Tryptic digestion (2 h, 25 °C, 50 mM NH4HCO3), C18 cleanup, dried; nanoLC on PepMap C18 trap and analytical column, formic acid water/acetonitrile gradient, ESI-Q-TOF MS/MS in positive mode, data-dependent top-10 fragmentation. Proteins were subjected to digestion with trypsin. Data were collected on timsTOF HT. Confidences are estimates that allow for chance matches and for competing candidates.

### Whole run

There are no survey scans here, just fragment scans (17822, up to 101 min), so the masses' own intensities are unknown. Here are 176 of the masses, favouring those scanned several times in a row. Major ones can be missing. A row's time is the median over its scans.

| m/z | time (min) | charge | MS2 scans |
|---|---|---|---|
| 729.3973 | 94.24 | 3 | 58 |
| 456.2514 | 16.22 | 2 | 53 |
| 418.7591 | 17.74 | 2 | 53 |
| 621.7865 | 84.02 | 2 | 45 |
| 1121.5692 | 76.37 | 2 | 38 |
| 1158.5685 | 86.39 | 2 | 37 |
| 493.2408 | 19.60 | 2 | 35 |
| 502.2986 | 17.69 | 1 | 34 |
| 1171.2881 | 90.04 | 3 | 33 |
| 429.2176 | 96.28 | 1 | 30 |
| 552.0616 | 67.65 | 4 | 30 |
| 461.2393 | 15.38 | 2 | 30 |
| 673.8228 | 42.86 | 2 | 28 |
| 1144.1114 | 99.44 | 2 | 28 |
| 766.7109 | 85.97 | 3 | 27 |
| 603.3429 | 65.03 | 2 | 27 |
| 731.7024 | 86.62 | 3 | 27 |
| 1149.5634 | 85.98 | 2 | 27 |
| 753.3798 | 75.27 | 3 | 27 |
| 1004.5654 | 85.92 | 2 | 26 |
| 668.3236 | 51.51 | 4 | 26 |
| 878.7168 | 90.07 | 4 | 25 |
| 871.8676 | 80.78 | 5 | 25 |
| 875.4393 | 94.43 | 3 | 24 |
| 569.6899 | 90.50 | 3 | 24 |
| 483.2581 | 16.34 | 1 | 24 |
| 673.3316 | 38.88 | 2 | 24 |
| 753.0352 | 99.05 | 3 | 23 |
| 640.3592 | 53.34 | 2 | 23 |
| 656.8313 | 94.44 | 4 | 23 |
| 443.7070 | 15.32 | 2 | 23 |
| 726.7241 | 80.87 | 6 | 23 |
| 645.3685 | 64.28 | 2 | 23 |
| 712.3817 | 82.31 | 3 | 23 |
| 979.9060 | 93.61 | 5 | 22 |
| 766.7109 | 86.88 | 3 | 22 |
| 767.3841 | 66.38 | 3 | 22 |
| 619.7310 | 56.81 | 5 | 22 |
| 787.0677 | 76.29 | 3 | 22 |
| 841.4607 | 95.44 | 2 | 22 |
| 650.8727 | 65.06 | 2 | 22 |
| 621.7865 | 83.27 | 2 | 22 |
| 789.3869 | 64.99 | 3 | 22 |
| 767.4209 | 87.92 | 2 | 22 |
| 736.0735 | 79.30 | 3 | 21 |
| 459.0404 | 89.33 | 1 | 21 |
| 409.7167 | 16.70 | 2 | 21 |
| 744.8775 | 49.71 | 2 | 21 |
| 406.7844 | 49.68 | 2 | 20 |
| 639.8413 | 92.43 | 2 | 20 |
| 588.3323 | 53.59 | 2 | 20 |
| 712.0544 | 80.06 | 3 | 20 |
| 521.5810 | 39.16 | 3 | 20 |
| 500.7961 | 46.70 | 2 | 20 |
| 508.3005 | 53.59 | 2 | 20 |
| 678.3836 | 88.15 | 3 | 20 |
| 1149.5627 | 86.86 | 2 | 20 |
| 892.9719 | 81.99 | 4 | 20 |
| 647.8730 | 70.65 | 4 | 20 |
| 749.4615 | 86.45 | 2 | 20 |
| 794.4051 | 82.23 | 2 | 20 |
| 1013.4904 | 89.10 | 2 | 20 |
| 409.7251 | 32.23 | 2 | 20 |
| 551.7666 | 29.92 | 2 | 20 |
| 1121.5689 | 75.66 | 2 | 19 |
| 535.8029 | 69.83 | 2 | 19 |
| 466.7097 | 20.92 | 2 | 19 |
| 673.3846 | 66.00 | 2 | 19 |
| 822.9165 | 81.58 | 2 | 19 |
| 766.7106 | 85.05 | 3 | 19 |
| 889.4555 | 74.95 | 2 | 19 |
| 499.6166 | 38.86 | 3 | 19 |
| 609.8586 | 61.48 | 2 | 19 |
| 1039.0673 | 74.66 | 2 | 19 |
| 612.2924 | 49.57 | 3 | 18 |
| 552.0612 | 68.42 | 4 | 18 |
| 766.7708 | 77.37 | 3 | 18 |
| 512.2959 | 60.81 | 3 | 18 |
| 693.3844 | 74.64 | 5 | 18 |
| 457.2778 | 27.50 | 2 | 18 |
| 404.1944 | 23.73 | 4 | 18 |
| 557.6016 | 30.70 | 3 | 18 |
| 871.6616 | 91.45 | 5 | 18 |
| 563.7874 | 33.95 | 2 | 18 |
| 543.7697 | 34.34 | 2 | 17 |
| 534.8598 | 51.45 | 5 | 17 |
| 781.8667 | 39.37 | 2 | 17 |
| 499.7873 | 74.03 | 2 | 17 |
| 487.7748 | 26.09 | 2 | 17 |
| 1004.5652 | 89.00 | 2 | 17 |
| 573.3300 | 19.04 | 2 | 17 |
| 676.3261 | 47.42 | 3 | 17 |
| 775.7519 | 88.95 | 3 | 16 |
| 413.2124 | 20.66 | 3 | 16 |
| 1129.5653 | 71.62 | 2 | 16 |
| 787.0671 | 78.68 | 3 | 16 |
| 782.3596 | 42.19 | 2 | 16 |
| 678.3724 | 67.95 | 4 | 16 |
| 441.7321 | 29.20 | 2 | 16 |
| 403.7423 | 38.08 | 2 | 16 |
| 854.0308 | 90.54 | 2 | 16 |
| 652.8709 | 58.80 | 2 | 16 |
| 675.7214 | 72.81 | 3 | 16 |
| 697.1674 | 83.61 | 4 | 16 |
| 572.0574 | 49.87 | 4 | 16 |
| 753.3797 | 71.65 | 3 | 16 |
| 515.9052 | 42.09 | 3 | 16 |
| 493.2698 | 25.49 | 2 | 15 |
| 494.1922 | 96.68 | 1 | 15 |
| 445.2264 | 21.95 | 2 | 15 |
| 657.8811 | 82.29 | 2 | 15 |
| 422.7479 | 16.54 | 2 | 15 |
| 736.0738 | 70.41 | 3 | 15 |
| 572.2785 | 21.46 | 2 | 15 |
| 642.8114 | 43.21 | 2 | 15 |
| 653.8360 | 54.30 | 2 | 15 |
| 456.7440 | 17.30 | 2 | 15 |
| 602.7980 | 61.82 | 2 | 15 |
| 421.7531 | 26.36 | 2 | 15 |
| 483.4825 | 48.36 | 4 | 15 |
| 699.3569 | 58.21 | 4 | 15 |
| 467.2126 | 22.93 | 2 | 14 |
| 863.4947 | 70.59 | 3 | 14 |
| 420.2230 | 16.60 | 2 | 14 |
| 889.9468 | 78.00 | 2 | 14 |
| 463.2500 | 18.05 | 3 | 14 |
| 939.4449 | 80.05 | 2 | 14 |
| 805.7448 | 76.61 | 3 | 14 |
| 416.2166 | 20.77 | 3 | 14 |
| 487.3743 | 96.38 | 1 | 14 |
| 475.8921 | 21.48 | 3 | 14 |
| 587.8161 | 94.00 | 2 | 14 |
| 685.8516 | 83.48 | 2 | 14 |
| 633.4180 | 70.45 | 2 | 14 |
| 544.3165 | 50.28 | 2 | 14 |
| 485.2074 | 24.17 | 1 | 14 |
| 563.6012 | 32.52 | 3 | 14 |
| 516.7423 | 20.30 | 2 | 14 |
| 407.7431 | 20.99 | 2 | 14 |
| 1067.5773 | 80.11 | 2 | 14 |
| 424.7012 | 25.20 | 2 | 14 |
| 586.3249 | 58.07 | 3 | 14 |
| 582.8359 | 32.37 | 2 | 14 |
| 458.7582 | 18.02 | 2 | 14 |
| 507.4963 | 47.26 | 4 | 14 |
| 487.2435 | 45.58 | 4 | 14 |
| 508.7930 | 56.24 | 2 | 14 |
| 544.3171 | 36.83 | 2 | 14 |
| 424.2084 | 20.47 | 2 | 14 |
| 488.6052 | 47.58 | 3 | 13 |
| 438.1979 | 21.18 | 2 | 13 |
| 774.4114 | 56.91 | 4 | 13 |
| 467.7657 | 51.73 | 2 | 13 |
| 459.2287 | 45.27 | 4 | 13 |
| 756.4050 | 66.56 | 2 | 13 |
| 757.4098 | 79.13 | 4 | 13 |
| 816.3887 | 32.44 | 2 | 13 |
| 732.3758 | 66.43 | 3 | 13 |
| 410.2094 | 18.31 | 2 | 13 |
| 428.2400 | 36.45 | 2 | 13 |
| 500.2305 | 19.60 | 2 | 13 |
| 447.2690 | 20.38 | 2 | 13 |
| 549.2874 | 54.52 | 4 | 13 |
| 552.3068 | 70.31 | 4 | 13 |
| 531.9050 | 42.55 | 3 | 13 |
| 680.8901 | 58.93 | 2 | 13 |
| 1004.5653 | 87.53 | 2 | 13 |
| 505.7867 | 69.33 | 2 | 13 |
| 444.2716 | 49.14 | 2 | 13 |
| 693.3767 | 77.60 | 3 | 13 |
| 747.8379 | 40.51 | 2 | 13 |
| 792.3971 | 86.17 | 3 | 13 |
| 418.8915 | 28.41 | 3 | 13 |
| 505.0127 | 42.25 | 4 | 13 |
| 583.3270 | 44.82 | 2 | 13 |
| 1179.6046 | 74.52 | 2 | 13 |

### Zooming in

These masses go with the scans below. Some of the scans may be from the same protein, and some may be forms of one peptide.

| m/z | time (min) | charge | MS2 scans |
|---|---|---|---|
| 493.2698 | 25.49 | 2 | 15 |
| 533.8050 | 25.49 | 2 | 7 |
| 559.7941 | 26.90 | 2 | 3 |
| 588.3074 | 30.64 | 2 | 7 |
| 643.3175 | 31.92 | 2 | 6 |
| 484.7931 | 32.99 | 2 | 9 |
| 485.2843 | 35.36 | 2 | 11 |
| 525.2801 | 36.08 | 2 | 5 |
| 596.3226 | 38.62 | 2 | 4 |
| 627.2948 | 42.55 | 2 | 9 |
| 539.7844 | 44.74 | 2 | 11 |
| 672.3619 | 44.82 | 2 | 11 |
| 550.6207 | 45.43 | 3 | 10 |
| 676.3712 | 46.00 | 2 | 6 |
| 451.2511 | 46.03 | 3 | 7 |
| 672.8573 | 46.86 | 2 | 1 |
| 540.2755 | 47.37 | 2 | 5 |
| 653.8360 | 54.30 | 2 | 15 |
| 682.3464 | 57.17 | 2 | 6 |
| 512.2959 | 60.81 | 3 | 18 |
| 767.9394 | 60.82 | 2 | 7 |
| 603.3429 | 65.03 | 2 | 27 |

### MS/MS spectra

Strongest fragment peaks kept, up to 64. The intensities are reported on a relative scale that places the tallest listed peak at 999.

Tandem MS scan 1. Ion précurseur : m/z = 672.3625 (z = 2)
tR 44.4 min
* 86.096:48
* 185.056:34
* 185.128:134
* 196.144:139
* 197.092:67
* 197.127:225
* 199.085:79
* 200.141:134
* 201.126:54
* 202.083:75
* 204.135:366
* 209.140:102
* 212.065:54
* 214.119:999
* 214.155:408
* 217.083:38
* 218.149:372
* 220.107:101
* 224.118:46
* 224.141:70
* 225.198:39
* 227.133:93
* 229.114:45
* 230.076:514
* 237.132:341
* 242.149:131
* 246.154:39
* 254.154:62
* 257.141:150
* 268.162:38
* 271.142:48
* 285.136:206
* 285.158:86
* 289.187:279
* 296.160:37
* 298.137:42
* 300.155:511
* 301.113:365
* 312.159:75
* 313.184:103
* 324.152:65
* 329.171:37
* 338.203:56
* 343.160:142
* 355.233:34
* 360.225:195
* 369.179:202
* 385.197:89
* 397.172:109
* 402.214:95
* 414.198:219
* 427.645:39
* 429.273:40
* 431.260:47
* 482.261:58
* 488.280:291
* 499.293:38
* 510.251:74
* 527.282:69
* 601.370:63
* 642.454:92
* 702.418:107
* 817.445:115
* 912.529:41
First choice: LADNLDTLGAAAAK
Probability correct: 0.99
Protein: Apolipoprotein A-I (A0A8B9EF00)
Matched peaks: 218.149 y2 +AK, 289.187 y3 +A, 360.225 y4 +A, 431.260 y5 +A, 488.280 y6 +G, 601.370 y7 +L, 702.418 y8 +T, 817.445 y9 +D, 185.128 b2 +LA, 300.155 b3 +D, 414.198 b4 +N, 527.282 b5 +L, 200.141 y2-H2O, 201.126 y2-NH3, 912.529 y10-H2O, 397.172 b4-NH3, 510.251 b5-NH3, 214.119 int AAA, 242.149 int LGA, 271.142 int GAAA, 285.158 int AAAA, 301.113 int ADN, 313.184 int LGAA, 343.160 int DNL, 86.096 immonium L/I

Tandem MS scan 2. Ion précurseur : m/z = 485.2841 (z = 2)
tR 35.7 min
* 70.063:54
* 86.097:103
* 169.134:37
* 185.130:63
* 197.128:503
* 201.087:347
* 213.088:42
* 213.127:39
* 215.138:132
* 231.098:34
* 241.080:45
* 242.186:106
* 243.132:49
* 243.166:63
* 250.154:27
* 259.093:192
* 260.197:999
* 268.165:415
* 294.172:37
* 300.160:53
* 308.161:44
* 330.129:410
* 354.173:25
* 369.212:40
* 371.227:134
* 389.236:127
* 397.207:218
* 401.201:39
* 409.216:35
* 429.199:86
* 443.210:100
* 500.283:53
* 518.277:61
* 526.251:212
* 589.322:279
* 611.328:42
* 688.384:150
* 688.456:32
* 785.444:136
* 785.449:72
First choice: LAPVAQ[Deamidated]ELK
Probability correct: 0.99
Protein: Apolipoprotein A-I (A0A8B9EF00)
Matched peaks: 260.197 y2 +LK, 389.236 y3 +E, 518.277 y4 +Q[Deamidated], 589.322 y5 +A, 688.384 y6 +V, 785.444 y7 +P, 185.130 b2 +LA, 242.186 y2-H2O, 243.166 y2-NH3, 371.227 y3-H2O, 268.165 int APV, 330.129 int AQ[Deamidated]E, 397.207 int PVAQ[Deamidated], 429.199 int VAQ[Deamidated]E, 526.251 int PVAQ[Deamidated]E, 70.063 immonium P, 86.097 immonium L/I

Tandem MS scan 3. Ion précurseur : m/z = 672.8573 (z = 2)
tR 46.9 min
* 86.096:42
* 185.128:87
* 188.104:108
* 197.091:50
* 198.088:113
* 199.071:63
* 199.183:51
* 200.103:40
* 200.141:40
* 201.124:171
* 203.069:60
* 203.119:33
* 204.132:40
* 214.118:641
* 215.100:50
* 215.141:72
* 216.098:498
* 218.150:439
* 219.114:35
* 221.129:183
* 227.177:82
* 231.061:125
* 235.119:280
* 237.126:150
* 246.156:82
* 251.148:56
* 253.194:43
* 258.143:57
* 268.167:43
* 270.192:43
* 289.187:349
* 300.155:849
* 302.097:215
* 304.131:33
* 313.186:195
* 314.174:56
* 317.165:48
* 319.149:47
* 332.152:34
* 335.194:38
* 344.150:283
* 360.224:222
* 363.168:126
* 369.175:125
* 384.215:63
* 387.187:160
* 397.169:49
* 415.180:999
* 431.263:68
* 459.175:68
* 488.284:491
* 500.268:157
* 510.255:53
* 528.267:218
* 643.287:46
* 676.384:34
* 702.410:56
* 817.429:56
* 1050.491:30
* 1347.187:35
Against scan 1, the neutral mass is about 0.99 Da heavier. Recurring here: that scan's b2, b3, y2, y3, y4, y5, y6 and y8. Moved by the same mass: that scan's b4 to 415.180, b5 to 528.267.
First choice: LADN[Deamidated]LDTLGAAAAK
Probability correct: 0.99
Protein: Apolipoprotein A-I (A0A8B9EF00)
Matched peaks: 218.150 y2 +AK, 289.187 y3 +A, 360.224 y4 +A, 431.263 y5 +A, 488.284 y6 +G, 702.410 y8 +TL, 185.128 b2 +LA, 300.155 b3 +D, 415.180 b4 +N[Deamidated], 528.267 b5 +L, 643.287 b6 +D, 200.141 y2-H2O, 201.124 y2-NH3, 397.169 b4-H2O, 510.255 b5-H2O, 387.187 a4, 500.268 a5, 200.103 int GAA, 214.118 int AAA, 215.141 int TL, 231.061 int DN[Deamidated], 302.097 int ADN[Deamidated], 313.186 int LGAA, 459.175 int DN[Deamidated]LD, 86.096 immonium L/I

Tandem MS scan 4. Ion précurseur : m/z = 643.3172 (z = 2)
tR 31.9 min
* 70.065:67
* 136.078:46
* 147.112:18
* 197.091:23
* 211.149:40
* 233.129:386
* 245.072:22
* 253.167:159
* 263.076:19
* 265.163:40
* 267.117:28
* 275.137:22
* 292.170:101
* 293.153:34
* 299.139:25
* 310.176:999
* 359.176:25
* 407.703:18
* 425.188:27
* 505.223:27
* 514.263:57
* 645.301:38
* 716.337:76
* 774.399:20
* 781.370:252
First choice: LREDMAPYYK
Probability correct: 0.99
Protein: Apolipoprotein A-I (A0A8B9EF00)
Matched peaks: 147.112 y1 +K, 310.176 y2 +Y, 514.263 b4, 645.301 b5 +M, 716.337 b6 +A, 293.153 y2-NH3, 253.167 b2-NH3, 70.065 immonium P, 136.078 immonium Y

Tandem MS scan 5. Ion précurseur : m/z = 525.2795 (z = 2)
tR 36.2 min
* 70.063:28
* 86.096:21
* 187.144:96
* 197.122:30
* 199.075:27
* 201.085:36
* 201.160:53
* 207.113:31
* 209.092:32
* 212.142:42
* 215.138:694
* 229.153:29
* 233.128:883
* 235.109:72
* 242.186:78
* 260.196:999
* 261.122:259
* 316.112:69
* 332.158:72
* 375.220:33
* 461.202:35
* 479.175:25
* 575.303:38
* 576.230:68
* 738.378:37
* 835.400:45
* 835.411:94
First choice: LTPYAEN[Deamidated]LK
Probability correct: 0.95
Protein: Apolipoprotein A-I (A0A8B9EF00)
Matched peaks: 260.196 y2 +LK, 375.220 y3 +N[Deamidated], 575.303 y5 +AE, 738.378 y6 +Y, 835.411 y7 +P, 215.138 b2 +LT, 242.186 y2-H2O, 187.144 a2, 201.085 int AE, 207.113 int YA-CO, 233.128 int PY-CO, 235.109 int YA, 261.122 int PY, 316.112 int AEN[Deamidated], 332.158 int PYA, 461.202 int PYAE, 479.175 int YAEN[Deamidated], 576.230 int PYAEN[Deamidated], 70.063 immonium P, 86.096 immonium L/I

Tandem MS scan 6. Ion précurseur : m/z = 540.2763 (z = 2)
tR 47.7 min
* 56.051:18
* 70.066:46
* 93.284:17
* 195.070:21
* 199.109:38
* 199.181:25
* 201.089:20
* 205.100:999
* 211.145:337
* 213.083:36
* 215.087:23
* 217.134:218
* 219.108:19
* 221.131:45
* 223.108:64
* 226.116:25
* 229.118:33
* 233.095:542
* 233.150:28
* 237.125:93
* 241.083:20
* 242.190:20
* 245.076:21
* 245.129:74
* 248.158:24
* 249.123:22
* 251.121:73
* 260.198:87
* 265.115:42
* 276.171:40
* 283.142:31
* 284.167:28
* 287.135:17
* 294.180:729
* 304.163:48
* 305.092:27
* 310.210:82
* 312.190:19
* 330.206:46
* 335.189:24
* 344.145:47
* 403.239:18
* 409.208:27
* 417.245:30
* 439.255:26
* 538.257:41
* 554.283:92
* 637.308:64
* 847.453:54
First choice: MTPLVQ[Deamidated]DFK
Probability correct: 0.99
Protein: Apolipoprotein A-I (A0A8B9EF00)
Matched peaks: 294.180 y2 +FK, 409.208 y3 +D, 847.453 y7, 233.095 b2 +MT, 276.171 y2-H2O, 215.087 b2-H2O, 205.100 a2, 199.109 int TP, 211.145 int PL, 229.118 int VQ[Deamidated], 245.076 int Q[Deamidated]D, 310.210 int PLV, 312.190 int TPL, 344.145 int VQ[Deamidated]D, 439.255 int PLVQ[Deamidated], 554.283 int PLVQ[Deamidated]D, 70.066 immonium P

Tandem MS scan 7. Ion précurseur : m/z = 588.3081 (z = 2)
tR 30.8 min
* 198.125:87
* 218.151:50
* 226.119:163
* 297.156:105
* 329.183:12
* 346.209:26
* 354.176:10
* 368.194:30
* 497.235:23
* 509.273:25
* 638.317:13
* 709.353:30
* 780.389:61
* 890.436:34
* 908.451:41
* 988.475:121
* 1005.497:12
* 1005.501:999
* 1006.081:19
First choice: GIPQAAEYQAK
Probability correct: 0.99
Protein: Apolipoprotein A-I (A0A8B9EF00)
Matched peaks: 218.151 y2 +AK, 346.209 y3 +Q, 509.273 y4 +Y, 638.317 y5 +E, 709.353 y6 +A, 780.389 y7 +A, 908.451 y8 +Q, 1005.501 y9 +P, 329.183 y3-NH3, 890.436 y8-H2O, 988.475 y9-NH3, 198.125 int PQ-CO, 226.119 int PQ, 297.156 int PQA, 368.194 int PQAA, 497.235 int PQAAE

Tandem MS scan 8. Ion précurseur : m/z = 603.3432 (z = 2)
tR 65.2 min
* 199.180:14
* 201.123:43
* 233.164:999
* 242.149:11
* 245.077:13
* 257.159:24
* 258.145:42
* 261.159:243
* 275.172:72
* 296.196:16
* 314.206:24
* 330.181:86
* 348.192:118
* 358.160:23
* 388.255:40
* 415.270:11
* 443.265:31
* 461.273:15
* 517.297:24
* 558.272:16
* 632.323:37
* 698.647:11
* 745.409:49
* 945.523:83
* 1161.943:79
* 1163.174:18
First choice: FISLLDELQK
Probability correct: 0.99
Protein: Apolipoprotein A-I (A0A8B9EF00)
Matched peaks: 275.172 y2 +QK, 388.255 y3 +L, 517.297 y4 +E, 632.323 y5 +D, 745.409 y6 +L, 945.523 y8 +SL, 261.159 b2 +FI, 348.192 b3 +S, 461.273 b4 +L, 257.159 y2-H2O, 258.145 y2-NH3, 330.181 b3-H2O, 443.265 b4-H2O, 233.164 a2, 201.123 int IS, 242.149 int LQ, 245.077 int DE, 296.196 int ISL-H2O, 314.206 int ISL, 358.160 int LDE

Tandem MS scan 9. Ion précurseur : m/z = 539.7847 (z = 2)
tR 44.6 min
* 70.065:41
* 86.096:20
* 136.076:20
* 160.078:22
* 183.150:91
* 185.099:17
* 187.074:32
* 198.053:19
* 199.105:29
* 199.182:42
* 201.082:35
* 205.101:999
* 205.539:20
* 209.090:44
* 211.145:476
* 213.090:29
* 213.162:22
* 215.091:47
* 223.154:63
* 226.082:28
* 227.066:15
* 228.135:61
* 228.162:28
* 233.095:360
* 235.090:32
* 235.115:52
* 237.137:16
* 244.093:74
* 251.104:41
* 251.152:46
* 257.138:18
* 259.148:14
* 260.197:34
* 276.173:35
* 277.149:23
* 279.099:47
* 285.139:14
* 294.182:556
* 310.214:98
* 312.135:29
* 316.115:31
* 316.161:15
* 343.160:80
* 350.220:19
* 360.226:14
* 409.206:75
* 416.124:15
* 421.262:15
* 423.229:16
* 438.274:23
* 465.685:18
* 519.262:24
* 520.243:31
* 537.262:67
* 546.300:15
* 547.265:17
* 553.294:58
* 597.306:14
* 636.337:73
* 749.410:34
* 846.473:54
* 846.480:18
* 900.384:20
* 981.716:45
Relative to scan 6, the neutral mass is about 0.98 Da lighter. The peaks in common include that scan's b2, y2 and y3. Shifted by that mass: scan 6's y7 to 846.473.
First choice: MTPLVQDFK
Probability correct: 0.99
Protein: Apolipoprotein A-I (A0A8B9EF00)
Matched peaks: 294.182 y2 +FK, 409.206 y3 +D, 537.262 y4 +Q, 636.337 y5 +V, 749.410 y6 +L, 846.473 y7 +P, 233.095 b2 +MT, 519.262 y4-H2O, 520.243 y4-NH3, 312.135 b3-H2O, 205.101 a2, 183.150 int PL-CO, 211.145 int PL, 228.135 int VQ, 244.093 int QD, 310.214 int PLV, 343.160 int VQD, 553.294 int PLVQD, 70.065 immonium P, 86.096 immonium L/I

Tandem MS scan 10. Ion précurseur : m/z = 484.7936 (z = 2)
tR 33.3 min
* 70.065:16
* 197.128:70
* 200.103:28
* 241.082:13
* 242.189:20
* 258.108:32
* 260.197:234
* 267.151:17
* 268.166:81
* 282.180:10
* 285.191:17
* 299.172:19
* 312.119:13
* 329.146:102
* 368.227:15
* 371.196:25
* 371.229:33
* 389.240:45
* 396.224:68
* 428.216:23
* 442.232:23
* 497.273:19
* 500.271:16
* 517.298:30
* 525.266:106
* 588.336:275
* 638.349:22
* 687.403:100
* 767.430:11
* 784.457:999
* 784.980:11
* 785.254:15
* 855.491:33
Compared with scan 2, the neutral mass is about 0.98 Da lighter. Shared peaks include that scan's y2 and y3. Shifted by that mass: that scan's y4 to 517.298, y5 to 588.336, y6 to 687.403, y7 to 784.457.
First choice: LAPVAQELK
Probability correct: 0.99
Protein: Apolipoprotein A-I (A0A8B9EF00)
Matched peaks: 260.197 y2 +LK, 389.240 y3 +E, 517.298 y4 +Q, 588.336 y5 +A, 687.403 y6 +V, 784.457 y7 +P, 855.491 y8 +A, 282.180 b3 +LAP, 242.189 y2-H2O, 371.229 y3-H2O, 500.271 y4-NH3, 767.430 y7-NH3, 197.128 int PV, 200.103 int AQ, 258.108 int QE, 268.166 int APV, 299.172 int VAQ, 329.146 int AQE, 371.196 int QEL, 396.224 int PVAQ, 428.216 int VAQE, 442.232 int AQEL, 525.266 int PVAQE, 638.349 int PVAQEL, 70.065 immonium P

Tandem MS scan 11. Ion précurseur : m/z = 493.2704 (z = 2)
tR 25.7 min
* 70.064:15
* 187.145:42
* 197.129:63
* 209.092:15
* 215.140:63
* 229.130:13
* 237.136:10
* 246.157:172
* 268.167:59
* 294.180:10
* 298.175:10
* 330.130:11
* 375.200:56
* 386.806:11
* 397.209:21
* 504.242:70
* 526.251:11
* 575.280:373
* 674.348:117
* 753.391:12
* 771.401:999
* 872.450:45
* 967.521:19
First choice: LTPVAEEAR
Probability correct: 0.99
Protein: Apolipoprotein A-I (A0A8B9EF00)
Matched peaks: 246.157 y2 +AR, 375.200 y3 +E, 504.242 y4 +E, 575.280 y5 +A, 674.348 y6 +V, 771.401 y7 +P, 872.450 y8 +T, 215.140 b2 +LT, 229.130 y2-NH3, 753.391 y7-H2O, 197.129 b2-H2O, 294.180 b3-H2O, 187.145 a2, 268.167 int PVA, 298.175 int TPV, 330.130 int AEE, 397.209 int PVAE, 526.251 int PVAEE, 70.064 immonium P

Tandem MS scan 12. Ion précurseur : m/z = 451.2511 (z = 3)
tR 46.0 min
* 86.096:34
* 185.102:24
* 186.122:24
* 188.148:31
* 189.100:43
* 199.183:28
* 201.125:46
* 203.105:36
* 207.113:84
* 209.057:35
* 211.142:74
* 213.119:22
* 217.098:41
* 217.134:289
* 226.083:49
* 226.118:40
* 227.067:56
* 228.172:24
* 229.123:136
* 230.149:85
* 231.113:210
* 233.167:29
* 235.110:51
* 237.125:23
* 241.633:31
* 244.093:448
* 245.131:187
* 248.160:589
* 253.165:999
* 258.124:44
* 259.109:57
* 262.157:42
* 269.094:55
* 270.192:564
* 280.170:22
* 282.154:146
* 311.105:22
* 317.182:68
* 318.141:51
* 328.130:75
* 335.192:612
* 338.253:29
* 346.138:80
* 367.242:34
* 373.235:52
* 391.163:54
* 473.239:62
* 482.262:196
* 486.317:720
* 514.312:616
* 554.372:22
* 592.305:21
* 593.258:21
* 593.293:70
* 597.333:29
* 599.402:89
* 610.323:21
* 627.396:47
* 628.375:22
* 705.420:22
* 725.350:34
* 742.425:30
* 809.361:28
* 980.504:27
First choice: IRPFLDQFSTK
Probability correct: 0.99
Protein: Apolipoprotein A-I (A0A8B9EF00)
Matched peaks: 248.160 y2 +TK, 335.192 y3 +S, 482.262 y4 +F, 241.633 y4++, 610.323 y5 +Q, 725.350 y6 +D, 270.192 b2 +IR, 367.242 b3 +P, 514.312 b4 +F, 627.396 b5 +L, 742.425 b6 +D, 230.149 y2-H2O, 317.182 y3-H2O, 592.305 y5-H2O, 593.293 y5-NH3, 253.165 b2-NH3, 486.317 a4, 599.402 a5, 217.134 int PF-CO, 244.093 int DQ, 245.131 int PF, 391.163 int DQF, 473.239 int PFLD, 86.096 immonium L/I

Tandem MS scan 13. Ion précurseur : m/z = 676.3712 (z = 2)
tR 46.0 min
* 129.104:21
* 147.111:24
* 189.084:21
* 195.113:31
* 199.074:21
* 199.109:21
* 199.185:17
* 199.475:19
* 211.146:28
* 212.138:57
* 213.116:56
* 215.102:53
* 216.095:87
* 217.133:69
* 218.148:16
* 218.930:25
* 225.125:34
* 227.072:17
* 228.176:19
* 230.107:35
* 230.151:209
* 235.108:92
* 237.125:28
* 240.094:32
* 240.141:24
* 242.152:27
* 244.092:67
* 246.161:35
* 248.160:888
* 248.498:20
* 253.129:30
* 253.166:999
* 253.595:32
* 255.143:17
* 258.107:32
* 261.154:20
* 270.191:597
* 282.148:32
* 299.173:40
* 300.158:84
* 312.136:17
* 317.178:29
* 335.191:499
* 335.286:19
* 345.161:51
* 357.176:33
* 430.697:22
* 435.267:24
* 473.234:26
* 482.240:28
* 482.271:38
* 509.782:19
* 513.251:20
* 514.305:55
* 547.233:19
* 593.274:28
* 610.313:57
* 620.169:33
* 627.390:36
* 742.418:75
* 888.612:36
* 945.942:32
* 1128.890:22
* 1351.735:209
The same neutral mass as scan 12, at another charge and at about the same time. The peaks in common include that scan's b2, b4, b5, b6, y2, y3 and y5.
First choice: IRPFLDQFSTK
Probability correct: 0.99
Protein: Apolipoprotein A-I (A0A8B9EF00)
Matched peaks: 147.111 y1 +K, 248.160 y2 +T, 335.191 y3 +S, 610.313 y5 +QF, 270.191 b2 +IR, 514.305 b4 +PF, 627.390 b5 +L, 742.418 b6 +D, 230.151 y2-H2O, 317.178 y3-H2O, 253.166 b2-NH3, 189.084 int ST, 216.095 int DQ-CO, 244.092 int DQ, 357.176 int LDQ, 473.234 int PFLD

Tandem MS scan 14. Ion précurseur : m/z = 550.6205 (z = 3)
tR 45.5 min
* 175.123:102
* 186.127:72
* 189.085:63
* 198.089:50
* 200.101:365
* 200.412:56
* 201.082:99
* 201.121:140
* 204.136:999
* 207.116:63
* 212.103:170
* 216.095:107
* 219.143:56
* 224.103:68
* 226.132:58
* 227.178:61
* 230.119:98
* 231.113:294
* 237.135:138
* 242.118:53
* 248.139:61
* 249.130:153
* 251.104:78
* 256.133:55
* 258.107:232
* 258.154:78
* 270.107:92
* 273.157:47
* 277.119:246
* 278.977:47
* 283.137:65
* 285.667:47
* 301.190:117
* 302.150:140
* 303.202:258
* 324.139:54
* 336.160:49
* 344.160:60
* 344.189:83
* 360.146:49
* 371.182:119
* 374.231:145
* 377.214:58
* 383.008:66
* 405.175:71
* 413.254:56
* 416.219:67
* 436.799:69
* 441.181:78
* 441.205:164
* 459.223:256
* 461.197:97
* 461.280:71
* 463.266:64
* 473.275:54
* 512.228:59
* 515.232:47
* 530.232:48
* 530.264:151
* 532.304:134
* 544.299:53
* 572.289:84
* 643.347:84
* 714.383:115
First choice: ASGKDAIAQFEASAVGK
Probability correct: 0.99
Protein: Apolipoprotein A-I (A0A8B9EF00)
Matched peaks: 204.136 y2 +GK, 303.202 y3 +V, 461.280 y5 +SA, 532.304 y6 +A, 216.095 b3 +ASG, 344.189 b4 +K, 459.223 b5 +D, 230.119 b5++, 530.264 b6 +A, 643.347 b7 +I, 714.383 b8 +A, 198.089 b3-H2O, 441.205 b5-H2O, 273.157 int SGK

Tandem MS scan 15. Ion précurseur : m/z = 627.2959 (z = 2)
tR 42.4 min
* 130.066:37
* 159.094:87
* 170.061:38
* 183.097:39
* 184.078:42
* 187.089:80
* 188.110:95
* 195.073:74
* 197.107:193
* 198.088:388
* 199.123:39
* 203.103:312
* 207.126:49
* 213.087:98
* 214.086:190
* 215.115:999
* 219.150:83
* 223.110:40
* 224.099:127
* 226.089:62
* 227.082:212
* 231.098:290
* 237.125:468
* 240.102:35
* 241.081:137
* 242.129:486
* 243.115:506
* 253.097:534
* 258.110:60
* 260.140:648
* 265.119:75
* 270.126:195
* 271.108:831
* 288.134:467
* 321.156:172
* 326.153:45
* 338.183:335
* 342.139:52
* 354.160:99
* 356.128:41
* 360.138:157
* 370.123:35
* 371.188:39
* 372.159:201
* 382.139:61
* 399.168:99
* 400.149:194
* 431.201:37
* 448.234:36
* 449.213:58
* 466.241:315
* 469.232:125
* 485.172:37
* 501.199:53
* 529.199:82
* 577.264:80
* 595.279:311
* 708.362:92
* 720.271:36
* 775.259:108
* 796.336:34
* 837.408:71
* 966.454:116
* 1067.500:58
First choice: WTEELEQYR
Probability correct: 0.99
Protein: Apolipoprotein A-I (A0A8B9EF00)
Matched peaks: 338.183 y2 +YR, 466.241 y3 +Q, 595.279 y4 +E, 708.362 y5 +L, 837.408 y6 +E, 966.454 y7 +E, 1067.500 y8 +T, 288.134 b2 +WT, 321.156 y2-NH3, 449.213 y3-NH3, 270.126 b2-H2O, 399.168 b3-H2O, 260.140 a2, 360.138 int TEE, 159.094 immonium W

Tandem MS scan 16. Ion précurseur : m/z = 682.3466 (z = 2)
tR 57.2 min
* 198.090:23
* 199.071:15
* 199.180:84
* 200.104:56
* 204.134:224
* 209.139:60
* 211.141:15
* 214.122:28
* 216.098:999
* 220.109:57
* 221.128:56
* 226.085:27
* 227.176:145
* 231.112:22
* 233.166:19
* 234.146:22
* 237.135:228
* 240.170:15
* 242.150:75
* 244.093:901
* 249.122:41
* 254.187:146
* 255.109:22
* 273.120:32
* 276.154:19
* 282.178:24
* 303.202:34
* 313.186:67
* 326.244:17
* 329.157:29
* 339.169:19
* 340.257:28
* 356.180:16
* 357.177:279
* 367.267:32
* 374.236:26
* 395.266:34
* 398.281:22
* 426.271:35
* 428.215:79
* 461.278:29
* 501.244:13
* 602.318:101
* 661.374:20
Relative to scan 14, this peptide measures about 286.16 Da lighter. The peaks in common include that scan's y2, y3 and y5. Shifted by that mass: scan 14's b7 to 357.177 (b3 here), b8 to 428.215 (b4 here).
First choice: [Carbamidomethyl]-DAIAQFEASAVGK
Probability correct: 0.55
Protein: Apolipoprotein A-I (A0A8B9EF00), if the peptide is right
Matched peaks: 204.134 y2 +GK, 303.202 y3 +V, 374.236 y4 +A, 461.278 y5 +S, 244.093 b2 +[Carbamidomethyl]-DA, 357.177 b3 +I, 428.215 b4 +A, 226.085 b2-H2O, 339.169 b3-H2O, 216.098 a2, 200.104 int AQ, 313.186 int IAQ

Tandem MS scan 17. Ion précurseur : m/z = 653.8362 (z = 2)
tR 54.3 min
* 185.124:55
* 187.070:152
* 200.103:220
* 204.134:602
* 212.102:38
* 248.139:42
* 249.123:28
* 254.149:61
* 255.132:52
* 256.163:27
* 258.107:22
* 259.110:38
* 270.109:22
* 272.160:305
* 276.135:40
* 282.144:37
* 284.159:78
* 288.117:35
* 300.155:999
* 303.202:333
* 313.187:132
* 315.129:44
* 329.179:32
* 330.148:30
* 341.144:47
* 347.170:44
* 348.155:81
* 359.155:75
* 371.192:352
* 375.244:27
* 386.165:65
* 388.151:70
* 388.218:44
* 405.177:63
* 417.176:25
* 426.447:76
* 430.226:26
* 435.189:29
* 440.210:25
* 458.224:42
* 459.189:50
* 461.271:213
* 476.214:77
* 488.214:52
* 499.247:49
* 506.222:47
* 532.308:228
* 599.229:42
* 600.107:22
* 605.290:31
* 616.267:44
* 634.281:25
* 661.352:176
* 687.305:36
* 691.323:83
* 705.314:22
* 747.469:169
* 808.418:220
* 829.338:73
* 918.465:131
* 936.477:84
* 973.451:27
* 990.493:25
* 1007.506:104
Compared with scan 14, this peptide measures about 343.18 Da lighter. Recurring here: that scan's y2, y3, y5 and y6. Shifted by that mass: scan 14's b8 to 371.192 (b4 here).
First choice: DAIAQFEASAVGK
Probability correct: 0.99
Protein: Apolipoprotein A-I (A0A8B9EF00)
Matched peaks: 204.134 y2 +GK, 303.202 y3 +V, 461.271 y5 +SA, 532.308 y6 +A, 661.352 y7 +E, 808.418 y8 +F, 936.477 y9 +Q, 1007.506 y10 +A, 187.070 b2 +DA, 300.155 b3 +I, 371.192 b4 +A, 499.247 b5 +Q, 918.465 y9-H2O, 990.493 y10-NH3, 282.144 b3-H2O, 272.160 a3, 200.103 int AQ, 248.139 int QF-CO, 256.163 int AIA, 270.109 int EAS-H2O, 276.135 int QF, 288.117 int EAS, 313.187 int IAQ, 329.179 int ASAV, 347.170 int AQF, 348.155 int FEA, 359.155 int EASA, 405.177 int QFE, 435.189 int FEAS, 476.214 int AQFE

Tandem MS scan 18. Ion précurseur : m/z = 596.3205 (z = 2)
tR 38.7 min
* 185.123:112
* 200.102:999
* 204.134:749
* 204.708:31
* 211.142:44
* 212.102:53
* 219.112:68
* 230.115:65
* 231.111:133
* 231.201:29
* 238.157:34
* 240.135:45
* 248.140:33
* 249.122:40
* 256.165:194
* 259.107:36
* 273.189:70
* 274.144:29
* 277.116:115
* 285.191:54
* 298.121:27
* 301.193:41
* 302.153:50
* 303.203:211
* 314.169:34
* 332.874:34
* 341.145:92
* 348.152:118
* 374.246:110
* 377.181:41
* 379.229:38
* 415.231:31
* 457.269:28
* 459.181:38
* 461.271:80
First choice: AIAQFEASAVGK
Probability correct: 0.50
Protein: Apolipoprotein A-I (A0A8B9EF00), if the peptide is right
Matched peaks: 204.134 y2 +GK, 303.203 y3 +V, 374.246 y4 +A, 461.271 y5 +S, 256.165 b3 +AIA, 285.191 y3-H2O, 238.157 b3-H2O, 212.102 int ASA-H2O, 230.115 int ASA

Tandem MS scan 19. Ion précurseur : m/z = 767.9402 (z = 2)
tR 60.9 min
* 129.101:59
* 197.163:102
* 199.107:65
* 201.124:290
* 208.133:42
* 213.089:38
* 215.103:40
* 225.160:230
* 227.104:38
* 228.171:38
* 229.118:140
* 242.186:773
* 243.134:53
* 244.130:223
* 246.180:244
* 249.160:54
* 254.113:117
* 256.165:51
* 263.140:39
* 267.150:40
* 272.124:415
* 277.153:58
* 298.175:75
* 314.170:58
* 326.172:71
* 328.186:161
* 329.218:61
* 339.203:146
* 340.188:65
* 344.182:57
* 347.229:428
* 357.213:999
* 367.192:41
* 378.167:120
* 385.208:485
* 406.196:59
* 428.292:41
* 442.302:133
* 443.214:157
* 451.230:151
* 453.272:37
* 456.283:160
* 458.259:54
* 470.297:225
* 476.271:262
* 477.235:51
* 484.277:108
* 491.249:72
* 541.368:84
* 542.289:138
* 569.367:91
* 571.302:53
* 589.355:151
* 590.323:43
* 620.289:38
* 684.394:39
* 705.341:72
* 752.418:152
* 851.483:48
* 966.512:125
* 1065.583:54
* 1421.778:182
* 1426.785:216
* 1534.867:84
First choice: LKDLVDVYLETVK
Probability correct: 0.99
Protein: Apolipoprotein A-I (A0A8B9EF00)
Matched peaks: 246.180 y2 +VK, 347.229 y3 +T, 476.271 y4 +E, 589.355 y5 +L, 752.418 y6 +Y, 851.483 y7 +V, 966.512 y8 +D, 1065.583 y9 +V, 1421.778 y12 +KDL, 242.186 b2 +LK, 357.213 b3 +D, 470.297 b4 +L, 569.367 b5 +V, 684.394 b6 +D, 129.101 y1-H2O, 228.171 y2-H2O, 458.259 y4-H2O, 225.160 b2-NH3, 339.203 b3-H2O, 340.188 b3-NH3, 453.272 b4-NH3, 329.218 a3, 442.302 a4, 541.368 a5, 1534.867 precursor, 201.124 int TV, 215.103 int VD, 229.118 int DL, 243.134 int LE, 244.130 int KD, 249.160 int YL-CO, 263.140 int VY, 277.153 int YL, 314.170 int VDV, 326.172 int LET-H2O, 328.186 int DLV, 344.182 int LET, 378.167 int DVY, 406.196 int YLE, 443.214 int DLVD, 456.283 int KDLV, 477.235 int VDVY, 491.249 int DVYL

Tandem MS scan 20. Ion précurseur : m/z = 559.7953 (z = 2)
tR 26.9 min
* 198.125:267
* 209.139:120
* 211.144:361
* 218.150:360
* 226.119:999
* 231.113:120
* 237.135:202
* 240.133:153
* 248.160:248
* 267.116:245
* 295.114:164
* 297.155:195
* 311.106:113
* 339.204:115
First choice: IPQAAEYQAK
Probability correct: 0.30
Protein: Apolipoprotein A-I (A0A8B9EF00), if the peptide is right
Matched peaks: 218.150 y2 +AK, 211.144 b2 +IP, 339.204 b3 +Q, 297.155 int PQA

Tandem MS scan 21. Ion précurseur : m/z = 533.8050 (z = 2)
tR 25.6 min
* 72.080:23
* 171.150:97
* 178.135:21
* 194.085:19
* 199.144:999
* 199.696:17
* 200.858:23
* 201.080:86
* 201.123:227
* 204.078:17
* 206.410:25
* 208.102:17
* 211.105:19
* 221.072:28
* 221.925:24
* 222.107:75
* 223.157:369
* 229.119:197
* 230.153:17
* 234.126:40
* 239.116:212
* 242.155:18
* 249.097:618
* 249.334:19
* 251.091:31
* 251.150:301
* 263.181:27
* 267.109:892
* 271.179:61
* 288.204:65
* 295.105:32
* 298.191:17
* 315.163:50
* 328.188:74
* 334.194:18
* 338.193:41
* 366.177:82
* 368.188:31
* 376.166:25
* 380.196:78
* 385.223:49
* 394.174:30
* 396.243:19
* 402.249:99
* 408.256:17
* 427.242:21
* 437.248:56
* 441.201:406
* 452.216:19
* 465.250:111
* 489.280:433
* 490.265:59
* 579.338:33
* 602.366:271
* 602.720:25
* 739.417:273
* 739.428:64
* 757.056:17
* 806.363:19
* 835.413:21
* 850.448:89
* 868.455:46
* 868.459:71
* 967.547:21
First choice: VVEHLSNLR
Probability correct: 0.99
Protein: Apolipoprotein A-I (A0A8B9EF00)
Matched peaks: 288.204 y2 +LR, 402.249 y3 +N, 489.280 y4 +S, 602.366 y5 +L, 739.417 y6 +H, 868.459 y7 +E, 967.547 y8 +V, 199.144 b2 +VV, 328.188 b3 +E, 465.250 b4 +H, 271.179 y2-NH3, 385.223 y3-NH3, 850.448 y7-H2O, 171.150 a2, 366.177 int VEH, 380.196 int EHL, 72.080 immonium V

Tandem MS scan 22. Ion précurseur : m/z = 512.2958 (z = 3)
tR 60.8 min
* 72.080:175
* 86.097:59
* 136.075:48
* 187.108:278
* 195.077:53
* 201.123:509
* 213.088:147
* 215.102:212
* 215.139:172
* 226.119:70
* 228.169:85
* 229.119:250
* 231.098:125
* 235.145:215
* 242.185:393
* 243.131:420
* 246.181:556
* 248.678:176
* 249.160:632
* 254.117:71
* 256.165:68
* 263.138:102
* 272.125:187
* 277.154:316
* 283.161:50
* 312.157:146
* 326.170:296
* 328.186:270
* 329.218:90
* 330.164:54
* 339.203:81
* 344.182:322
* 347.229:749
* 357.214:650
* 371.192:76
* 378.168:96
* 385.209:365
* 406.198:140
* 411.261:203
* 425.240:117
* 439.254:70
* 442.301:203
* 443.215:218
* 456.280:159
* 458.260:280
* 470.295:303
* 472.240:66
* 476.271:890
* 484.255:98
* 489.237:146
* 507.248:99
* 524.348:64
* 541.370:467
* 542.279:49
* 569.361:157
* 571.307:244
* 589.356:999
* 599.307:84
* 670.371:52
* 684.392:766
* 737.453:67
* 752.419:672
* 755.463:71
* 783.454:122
The same neutral mass as scan 19, in a different charge state and at about the same time. The peaks in common include scan 19's b4, b5, b6, y2, y3, y4, y5 and y6.
First choice: LKDLVDVYLETVK
Probability correct: 0.99
Protein: Apolipoprotein A-I (A0A8B9EF00)
Matched peaks: 246.181 y2 +VK, 347.229 y3 +T, 476.271 y4 +E, 589.356 y5 +L, 752.419 y6 +Y, 242.185 b2 +LK, 357.214 b3 +D, 470.295 b4 +L, 569.361 b5 +V, 684.392 b6 +D, 783.454 b7 +V, 228.169 y2-H2O, 458.260 y4-H2O, 339.203 b3-H2O, 329.218 a3, 442.301 a4, 541.370 a5, 755.463 a7, 187.108 int VD-CO, 201.123 int TV, 213.088 int ET-H2O, 215.102 int VD, 215.139 int LE-CO, 229.119 int DL, 231.098 int ET, 235.145 int VY-CO, 243.131 int LE, 249.160 int YL-CO, 263.138 int VY, 277.154 int YL, 312.157 int ETV-H2O, 326.170 int LET-H2O, 328.186 int DLV, 330.164 int ETV, 344.182 int LET, 378.168 int DVY, 406.198 int YLE, 443.215 int DLVD, 456.280 int KDLV, 507.248 int YLET, 72.080 immonium V, 86.097 immonium L/I, 136.075 immonium Y

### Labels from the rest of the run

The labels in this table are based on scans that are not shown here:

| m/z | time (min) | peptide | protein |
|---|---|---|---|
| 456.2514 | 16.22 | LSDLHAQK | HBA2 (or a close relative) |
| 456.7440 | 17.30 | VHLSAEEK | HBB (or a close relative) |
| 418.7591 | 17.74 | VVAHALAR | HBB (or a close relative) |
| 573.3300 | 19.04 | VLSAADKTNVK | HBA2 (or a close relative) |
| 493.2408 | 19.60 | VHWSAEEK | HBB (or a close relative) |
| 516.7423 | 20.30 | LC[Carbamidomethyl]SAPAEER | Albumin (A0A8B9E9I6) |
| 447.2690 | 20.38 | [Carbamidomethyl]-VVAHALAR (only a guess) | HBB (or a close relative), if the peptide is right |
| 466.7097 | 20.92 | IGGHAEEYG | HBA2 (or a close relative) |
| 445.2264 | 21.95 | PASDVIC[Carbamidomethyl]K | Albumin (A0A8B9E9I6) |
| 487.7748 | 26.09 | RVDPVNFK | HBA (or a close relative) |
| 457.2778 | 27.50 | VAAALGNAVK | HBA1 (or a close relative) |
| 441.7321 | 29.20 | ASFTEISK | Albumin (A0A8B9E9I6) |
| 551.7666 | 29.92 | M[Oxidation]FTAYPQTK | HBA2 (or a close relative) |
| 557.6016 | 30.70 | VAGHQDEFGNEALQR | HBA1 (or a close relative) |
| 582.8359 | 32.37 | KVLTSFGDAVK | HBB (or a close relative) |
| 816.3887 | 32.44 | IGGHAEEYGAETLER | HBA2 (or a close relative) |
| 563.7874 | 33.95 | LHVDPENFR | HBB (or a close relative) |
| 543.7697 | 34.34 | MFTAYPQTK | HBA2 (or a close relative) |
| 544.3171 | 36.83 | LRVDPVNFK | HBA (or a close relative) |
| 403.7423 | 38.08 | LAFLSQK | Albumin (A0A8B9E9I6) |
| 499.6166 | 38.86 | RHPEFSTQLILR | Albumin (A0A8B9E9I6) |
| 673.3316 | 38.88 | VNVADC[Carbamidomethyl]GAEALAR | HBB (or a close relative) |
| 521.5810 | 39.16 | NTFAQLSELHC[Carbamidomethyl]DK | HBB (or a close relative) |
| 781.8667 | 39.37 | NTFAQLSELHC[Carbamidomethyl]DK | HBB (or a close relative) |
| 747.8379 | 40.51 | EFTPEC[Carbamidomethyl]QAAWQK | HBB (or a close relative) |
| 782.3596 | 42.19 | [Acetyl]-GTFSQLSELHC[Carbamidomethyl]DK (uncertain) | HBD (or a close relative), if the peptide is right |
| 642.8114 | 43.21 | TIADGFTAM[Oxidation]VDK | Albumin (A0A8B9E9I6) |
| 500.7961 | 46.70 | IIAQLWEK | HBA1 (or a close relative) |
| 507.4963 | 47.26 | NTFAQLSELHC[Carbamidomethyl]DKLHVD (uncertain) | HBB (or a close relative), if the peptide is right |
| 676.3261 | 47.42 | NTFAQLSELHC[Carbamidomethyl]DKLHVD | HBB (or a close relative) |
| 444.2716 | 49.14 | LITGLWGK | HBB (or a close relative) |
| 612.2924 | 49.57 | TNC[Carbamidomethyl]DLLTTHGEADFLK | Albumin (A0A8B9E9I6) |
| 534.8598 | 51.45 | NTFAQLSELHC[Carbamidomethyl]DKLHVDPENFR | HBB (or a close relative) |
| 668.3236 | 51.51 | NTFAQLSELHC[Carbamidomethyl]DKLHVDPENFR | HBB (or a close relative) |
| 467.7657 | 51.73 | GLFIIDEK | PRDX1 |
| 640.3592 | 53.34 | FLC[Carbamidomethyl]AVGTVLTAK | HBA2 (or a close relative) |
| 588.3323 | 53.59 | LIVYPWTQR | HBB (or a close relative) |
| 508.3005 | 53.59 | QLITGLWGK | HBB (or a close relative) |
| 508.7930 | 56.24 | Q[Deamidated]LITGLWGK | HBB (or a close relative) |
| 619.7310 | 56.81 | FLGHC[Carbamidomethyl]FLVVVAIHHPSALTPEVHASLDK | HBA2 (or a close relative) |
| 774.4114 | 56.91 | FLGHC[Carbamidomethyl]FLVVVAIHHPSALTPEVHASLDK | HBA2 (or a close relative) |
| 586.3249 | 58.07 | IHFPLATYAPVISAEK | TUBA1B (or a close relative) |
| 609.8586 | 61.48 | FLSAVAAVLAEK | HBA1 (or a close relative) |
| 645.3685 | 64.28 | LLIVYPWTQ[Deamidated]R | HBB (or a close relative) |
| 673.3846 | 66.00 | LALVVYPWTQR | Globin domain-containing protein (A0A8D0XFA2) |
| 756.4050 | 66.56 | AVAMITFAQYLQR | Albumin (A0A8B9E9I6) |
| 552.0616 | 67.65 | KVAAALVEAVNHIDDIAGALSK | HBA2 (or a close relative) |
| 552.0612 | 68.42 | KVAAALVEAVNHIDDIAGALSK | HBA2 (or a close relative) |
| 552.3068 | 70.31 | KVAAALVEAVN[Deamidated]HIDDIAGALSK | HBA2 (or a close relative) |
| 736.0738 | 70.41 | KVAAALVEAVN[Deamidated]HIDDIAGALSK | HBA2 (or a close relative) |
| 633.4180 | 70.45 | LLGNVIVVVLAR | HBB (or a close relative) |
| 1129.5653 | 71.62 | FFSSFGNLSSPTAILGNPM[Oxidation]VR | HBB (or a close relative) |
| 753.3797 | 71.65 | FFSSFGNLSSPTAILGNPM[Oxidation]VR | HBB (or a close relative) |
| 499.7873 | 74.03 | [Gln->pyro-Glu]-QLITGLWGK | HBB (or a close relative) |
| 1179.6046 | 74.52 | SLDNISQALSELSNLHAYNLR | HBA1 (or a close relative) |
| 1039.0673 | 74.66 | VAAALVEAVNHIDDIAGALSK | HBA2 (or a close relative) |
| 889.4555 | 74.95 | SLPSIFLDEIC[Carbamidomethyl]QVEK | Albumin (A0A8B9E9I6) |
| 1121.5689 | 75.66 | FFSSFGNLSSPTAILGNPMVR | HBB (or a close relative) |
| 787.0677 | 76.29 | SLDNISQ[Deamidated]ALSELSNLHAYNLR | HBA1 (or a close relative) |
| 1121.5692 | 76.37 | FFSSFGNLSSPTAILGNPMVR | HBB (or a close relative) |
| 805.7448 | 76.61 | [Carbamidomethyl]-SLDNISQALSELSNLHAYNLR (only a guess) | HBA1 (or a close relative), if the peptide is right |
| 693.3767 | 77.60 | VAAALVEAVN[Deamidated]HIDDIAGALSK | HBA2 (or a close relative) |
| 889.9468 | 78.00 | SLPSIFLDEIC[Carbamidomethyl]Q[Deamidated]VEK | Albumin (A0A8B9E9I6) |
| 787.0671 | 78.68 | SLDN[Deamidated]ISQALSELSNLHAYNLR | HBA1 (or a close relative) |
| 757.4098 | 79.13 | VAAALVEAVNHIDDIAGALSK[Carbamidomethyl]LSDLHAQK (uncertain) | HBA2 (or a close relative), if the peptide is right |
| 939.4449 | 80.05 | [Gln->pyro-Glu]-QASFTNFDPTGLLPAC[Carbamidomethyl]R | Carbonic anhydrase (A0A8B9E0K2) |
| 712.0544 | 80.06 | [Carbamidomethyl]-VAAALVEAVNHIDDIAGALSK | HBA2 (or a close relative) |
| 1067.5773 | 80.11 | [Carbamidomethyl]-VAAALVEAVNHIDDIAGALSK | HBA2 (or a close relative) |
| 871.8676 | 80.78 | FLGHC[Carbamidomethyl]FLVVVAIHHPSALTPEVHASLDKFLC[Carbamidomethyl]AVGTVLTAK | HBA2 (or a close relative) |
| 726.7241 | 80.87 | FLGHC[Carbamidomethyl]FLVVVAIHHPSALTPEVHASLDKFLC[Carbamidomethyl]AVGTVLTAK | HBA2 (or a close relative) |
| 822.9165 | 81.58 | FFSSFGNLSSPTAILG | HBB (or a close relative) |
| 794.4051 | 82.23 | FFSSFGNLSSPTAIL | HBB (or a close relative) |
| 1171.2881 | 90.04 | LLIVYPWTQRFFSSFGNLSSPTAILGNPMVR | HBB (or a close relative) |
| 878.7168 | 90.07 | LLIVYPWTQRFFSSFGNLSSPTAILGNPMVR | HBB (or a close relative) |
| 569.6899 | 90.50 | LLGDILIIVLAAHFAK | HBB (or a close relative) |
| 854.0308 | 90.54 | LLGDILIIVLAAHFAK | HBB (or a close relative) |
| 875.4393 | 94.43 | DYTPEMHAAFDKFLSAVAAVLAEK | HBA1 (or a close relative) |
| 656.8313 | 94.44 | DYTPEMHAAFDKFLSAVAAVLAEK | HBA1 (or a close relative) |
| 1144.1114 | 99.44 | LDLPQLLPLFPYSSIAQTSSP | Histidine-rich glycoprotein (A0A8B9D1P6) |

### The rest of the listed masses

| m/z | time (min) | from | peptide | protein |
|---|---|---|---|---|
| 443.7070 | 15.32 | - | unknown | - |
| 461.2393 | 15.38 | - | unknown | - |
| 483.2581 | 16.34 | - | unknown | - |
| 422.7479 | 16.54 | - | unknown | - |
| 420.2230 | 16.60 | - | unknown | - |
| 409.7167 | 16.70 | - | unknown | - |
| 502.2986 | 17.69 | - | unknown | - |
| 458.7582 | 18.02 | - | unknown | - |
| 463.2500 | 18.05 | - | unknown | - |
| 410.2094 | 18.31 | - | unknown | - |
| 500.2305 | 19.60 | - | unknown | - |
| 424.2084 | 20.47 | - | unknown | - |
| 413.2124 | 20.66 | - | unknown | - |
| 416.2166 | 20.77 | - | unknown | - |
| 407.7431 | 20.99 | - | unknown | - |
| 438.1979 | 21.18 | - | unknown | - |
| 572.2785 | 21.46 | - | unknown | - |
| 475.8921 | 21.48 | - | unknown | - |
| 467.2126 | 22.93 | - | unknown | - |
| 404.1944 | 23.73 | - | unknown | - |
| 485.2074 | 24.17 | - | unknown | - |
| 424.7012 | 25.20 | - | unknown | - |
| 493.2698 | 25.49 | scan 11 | LTPVAEEAR | Apolipoprotein A-I (A0A8B9EF00) |
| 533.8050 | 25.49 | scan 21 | VVEHLSNLR | Apolipoprotein A-I (A0A8B9EF00) |
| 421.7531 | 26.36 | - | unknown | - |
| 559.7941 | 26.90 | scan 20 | IPQAAEYQAK (only a guess) | Apolipoprotein A-I (A0A8B9EF00), if the peptide is right |
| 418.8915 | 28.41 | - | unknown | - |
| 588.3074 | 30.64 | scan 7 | GIPQAAEYQAK | Apolipoprotein A-I (A0A8B9EF00) |
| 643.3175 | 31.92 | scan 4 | LREDMAPYYK | Apolipoprotein A-I (A0A8B9EF00) |
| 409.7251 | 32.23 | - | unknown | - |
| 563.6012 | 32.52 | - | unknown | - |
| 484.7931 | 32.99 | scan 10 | LAPVAQELK | Apolipoprotein A-I (A0A8B9EF00) |
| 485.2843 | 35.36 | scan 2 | LAPVAQ[Deamidated]ELK | Apolipoprotein A-I (A0A8B9EF00) |
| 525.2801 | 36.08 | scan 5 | LTPYAEN[Deamidated]LK | Apolipoprotein A-I (A0A8B9EF00) |
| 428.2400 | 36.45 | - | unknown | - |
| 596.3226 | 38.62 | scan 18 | AIAQFEASAVGK (only a guess) | Apolipoprotein A-I (A0A8B9EF00), if the peptide is right |
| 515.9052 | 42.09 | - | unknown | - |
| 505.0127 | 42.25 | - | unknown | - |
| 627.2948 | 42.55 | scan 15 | WTEELEQYR | Apolipoprotein A-I (A0A8B9EF00) |
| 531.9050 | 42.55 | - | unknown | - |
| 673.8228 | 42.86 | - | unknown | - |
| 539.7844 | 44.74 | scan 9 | MTPLVQDFK | Apolipoprotein A-I (A0A8B9EF00) |
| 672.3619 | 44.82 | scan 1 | LADNLDTLGAAAAK | Apolipoprotein A-I (A0A8B9EF00) |
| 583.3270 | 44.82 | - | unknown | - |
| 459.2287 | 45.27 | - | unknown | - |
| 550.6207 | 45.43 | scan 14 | ASGKDAIAQFEASAVGK | Apolipoprotein A-I (A0A8B9EF00) |
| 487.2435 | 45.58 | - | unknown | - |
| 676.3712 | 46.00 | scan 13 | IRPFLDQFSTK | Apolipoprotein A-I (A0A8B9EF00) |
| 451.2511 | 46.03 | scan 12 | IRPFLDQFSTK | Apolipoprotein A-I (A0A8B9EF00) |
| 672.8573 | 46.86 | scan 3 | LADN[Deamidated]LDTLGAAAAK | Apolipoprotein A-I (A0A8B9EF00) |
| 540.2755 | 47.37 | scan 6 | MTPLVQ[Deamidated]DFK | Apolipoprotein A-I (A0A8B9EF00) |
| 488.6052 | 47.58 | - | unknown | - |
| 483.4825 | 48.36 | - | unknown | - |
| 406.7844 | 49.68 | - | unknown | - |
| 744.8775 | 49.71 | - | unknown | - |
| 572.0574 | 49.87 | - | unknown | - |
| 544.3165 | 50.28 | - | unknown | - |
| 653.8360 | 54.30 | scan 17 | DAIAQFEASAVGK | Apolipoprotein A-I (A0A8B9EF00) |
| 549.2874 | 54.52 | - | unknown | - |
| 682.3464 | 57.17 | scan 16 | [Carbamidomethyl]-DAIAQFEASAVGK (uncertain) | Apolipoprotein A-I (A0A8B9EF00), if the peptide is right |
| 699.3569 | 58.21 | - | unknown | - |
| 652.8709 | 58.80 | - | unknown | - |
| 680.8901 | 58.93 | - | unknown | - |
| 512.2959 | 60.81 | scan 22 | LKDLVDVYLETVK | Apolipoprotein A-I (A0A8B9EF00) |
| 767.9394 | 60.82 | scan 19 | LKDLVDVYLETVK | Apolipoprotein A-I (A0A8B9EF00) |
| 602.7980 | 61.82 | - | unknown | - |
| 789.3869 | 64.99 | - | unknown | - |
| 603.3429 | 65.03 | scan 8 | FISLLDELQK | Apolipoprotein A-I (A0A8B9EF00) |
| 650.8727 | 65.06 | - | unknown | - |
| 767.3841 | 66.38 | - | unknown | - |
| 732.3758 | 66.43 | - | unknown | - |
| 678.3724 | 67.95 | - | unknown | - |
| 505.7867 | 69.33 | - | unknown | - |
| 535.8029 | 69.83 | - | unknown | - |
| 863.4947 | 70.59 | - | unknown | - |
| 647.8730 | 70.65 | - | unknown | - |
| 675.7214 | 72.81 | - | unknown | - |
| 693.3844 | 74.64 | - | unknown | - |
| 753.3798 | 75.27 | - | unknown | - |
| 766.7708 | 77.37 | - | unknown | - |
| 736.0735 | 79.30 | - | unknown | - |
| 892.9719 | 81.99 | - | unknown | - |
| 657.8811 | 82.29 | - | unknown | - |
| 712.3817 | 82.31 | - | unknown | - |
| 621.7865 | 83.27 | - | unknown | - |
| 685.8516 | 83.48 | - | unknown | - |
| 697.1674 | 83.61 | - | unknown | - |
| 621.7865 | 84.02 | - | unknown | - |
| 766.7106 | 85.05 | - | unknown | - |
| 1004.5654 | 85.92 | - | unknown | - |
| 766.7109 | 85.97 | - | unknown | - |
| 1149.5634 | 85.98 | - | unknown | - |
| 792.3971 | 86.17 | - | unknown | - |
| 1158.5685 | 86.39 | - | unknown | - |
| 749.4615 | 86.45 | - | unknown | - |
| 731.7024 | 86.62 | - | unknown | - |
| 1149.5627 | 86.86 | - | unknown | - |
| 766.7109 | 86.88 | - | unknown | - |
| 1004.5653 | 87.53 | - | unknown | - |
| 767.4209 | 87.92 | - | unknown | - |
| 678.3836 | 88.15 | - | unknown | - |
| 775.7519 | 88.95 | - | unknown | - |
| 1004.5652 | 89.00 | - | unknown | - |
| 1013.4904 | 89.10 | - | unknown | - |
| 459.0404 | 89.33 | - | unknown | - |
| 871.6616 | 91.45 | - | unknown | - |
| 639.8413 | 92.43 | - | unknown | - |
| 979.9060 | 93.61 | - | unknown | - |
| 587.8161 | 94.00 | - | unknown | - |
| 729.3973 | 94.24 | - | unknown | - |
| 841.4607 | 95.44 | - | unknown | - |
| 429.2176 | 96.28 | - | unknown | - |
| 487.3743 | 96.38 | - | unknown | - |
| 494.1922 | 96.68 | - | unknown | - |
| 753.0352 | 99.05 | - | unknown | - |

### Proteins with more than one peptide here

- Scans 1, 2, 3, 4, 5, 6, 7, 8, 9, 10, 11, 12, 13, 14, 15, 17, 19, 21 and 22: 14 peptides of Apolipoprotein A-I (A0A8B9EF00). These scans cover residues 40-69, 75-98, 126-145, 148-156, 170-178, 214-233, 236-244, 247-255 and 258-267 of its 270 residues. Scans 16, 18 and 20 may belong here too.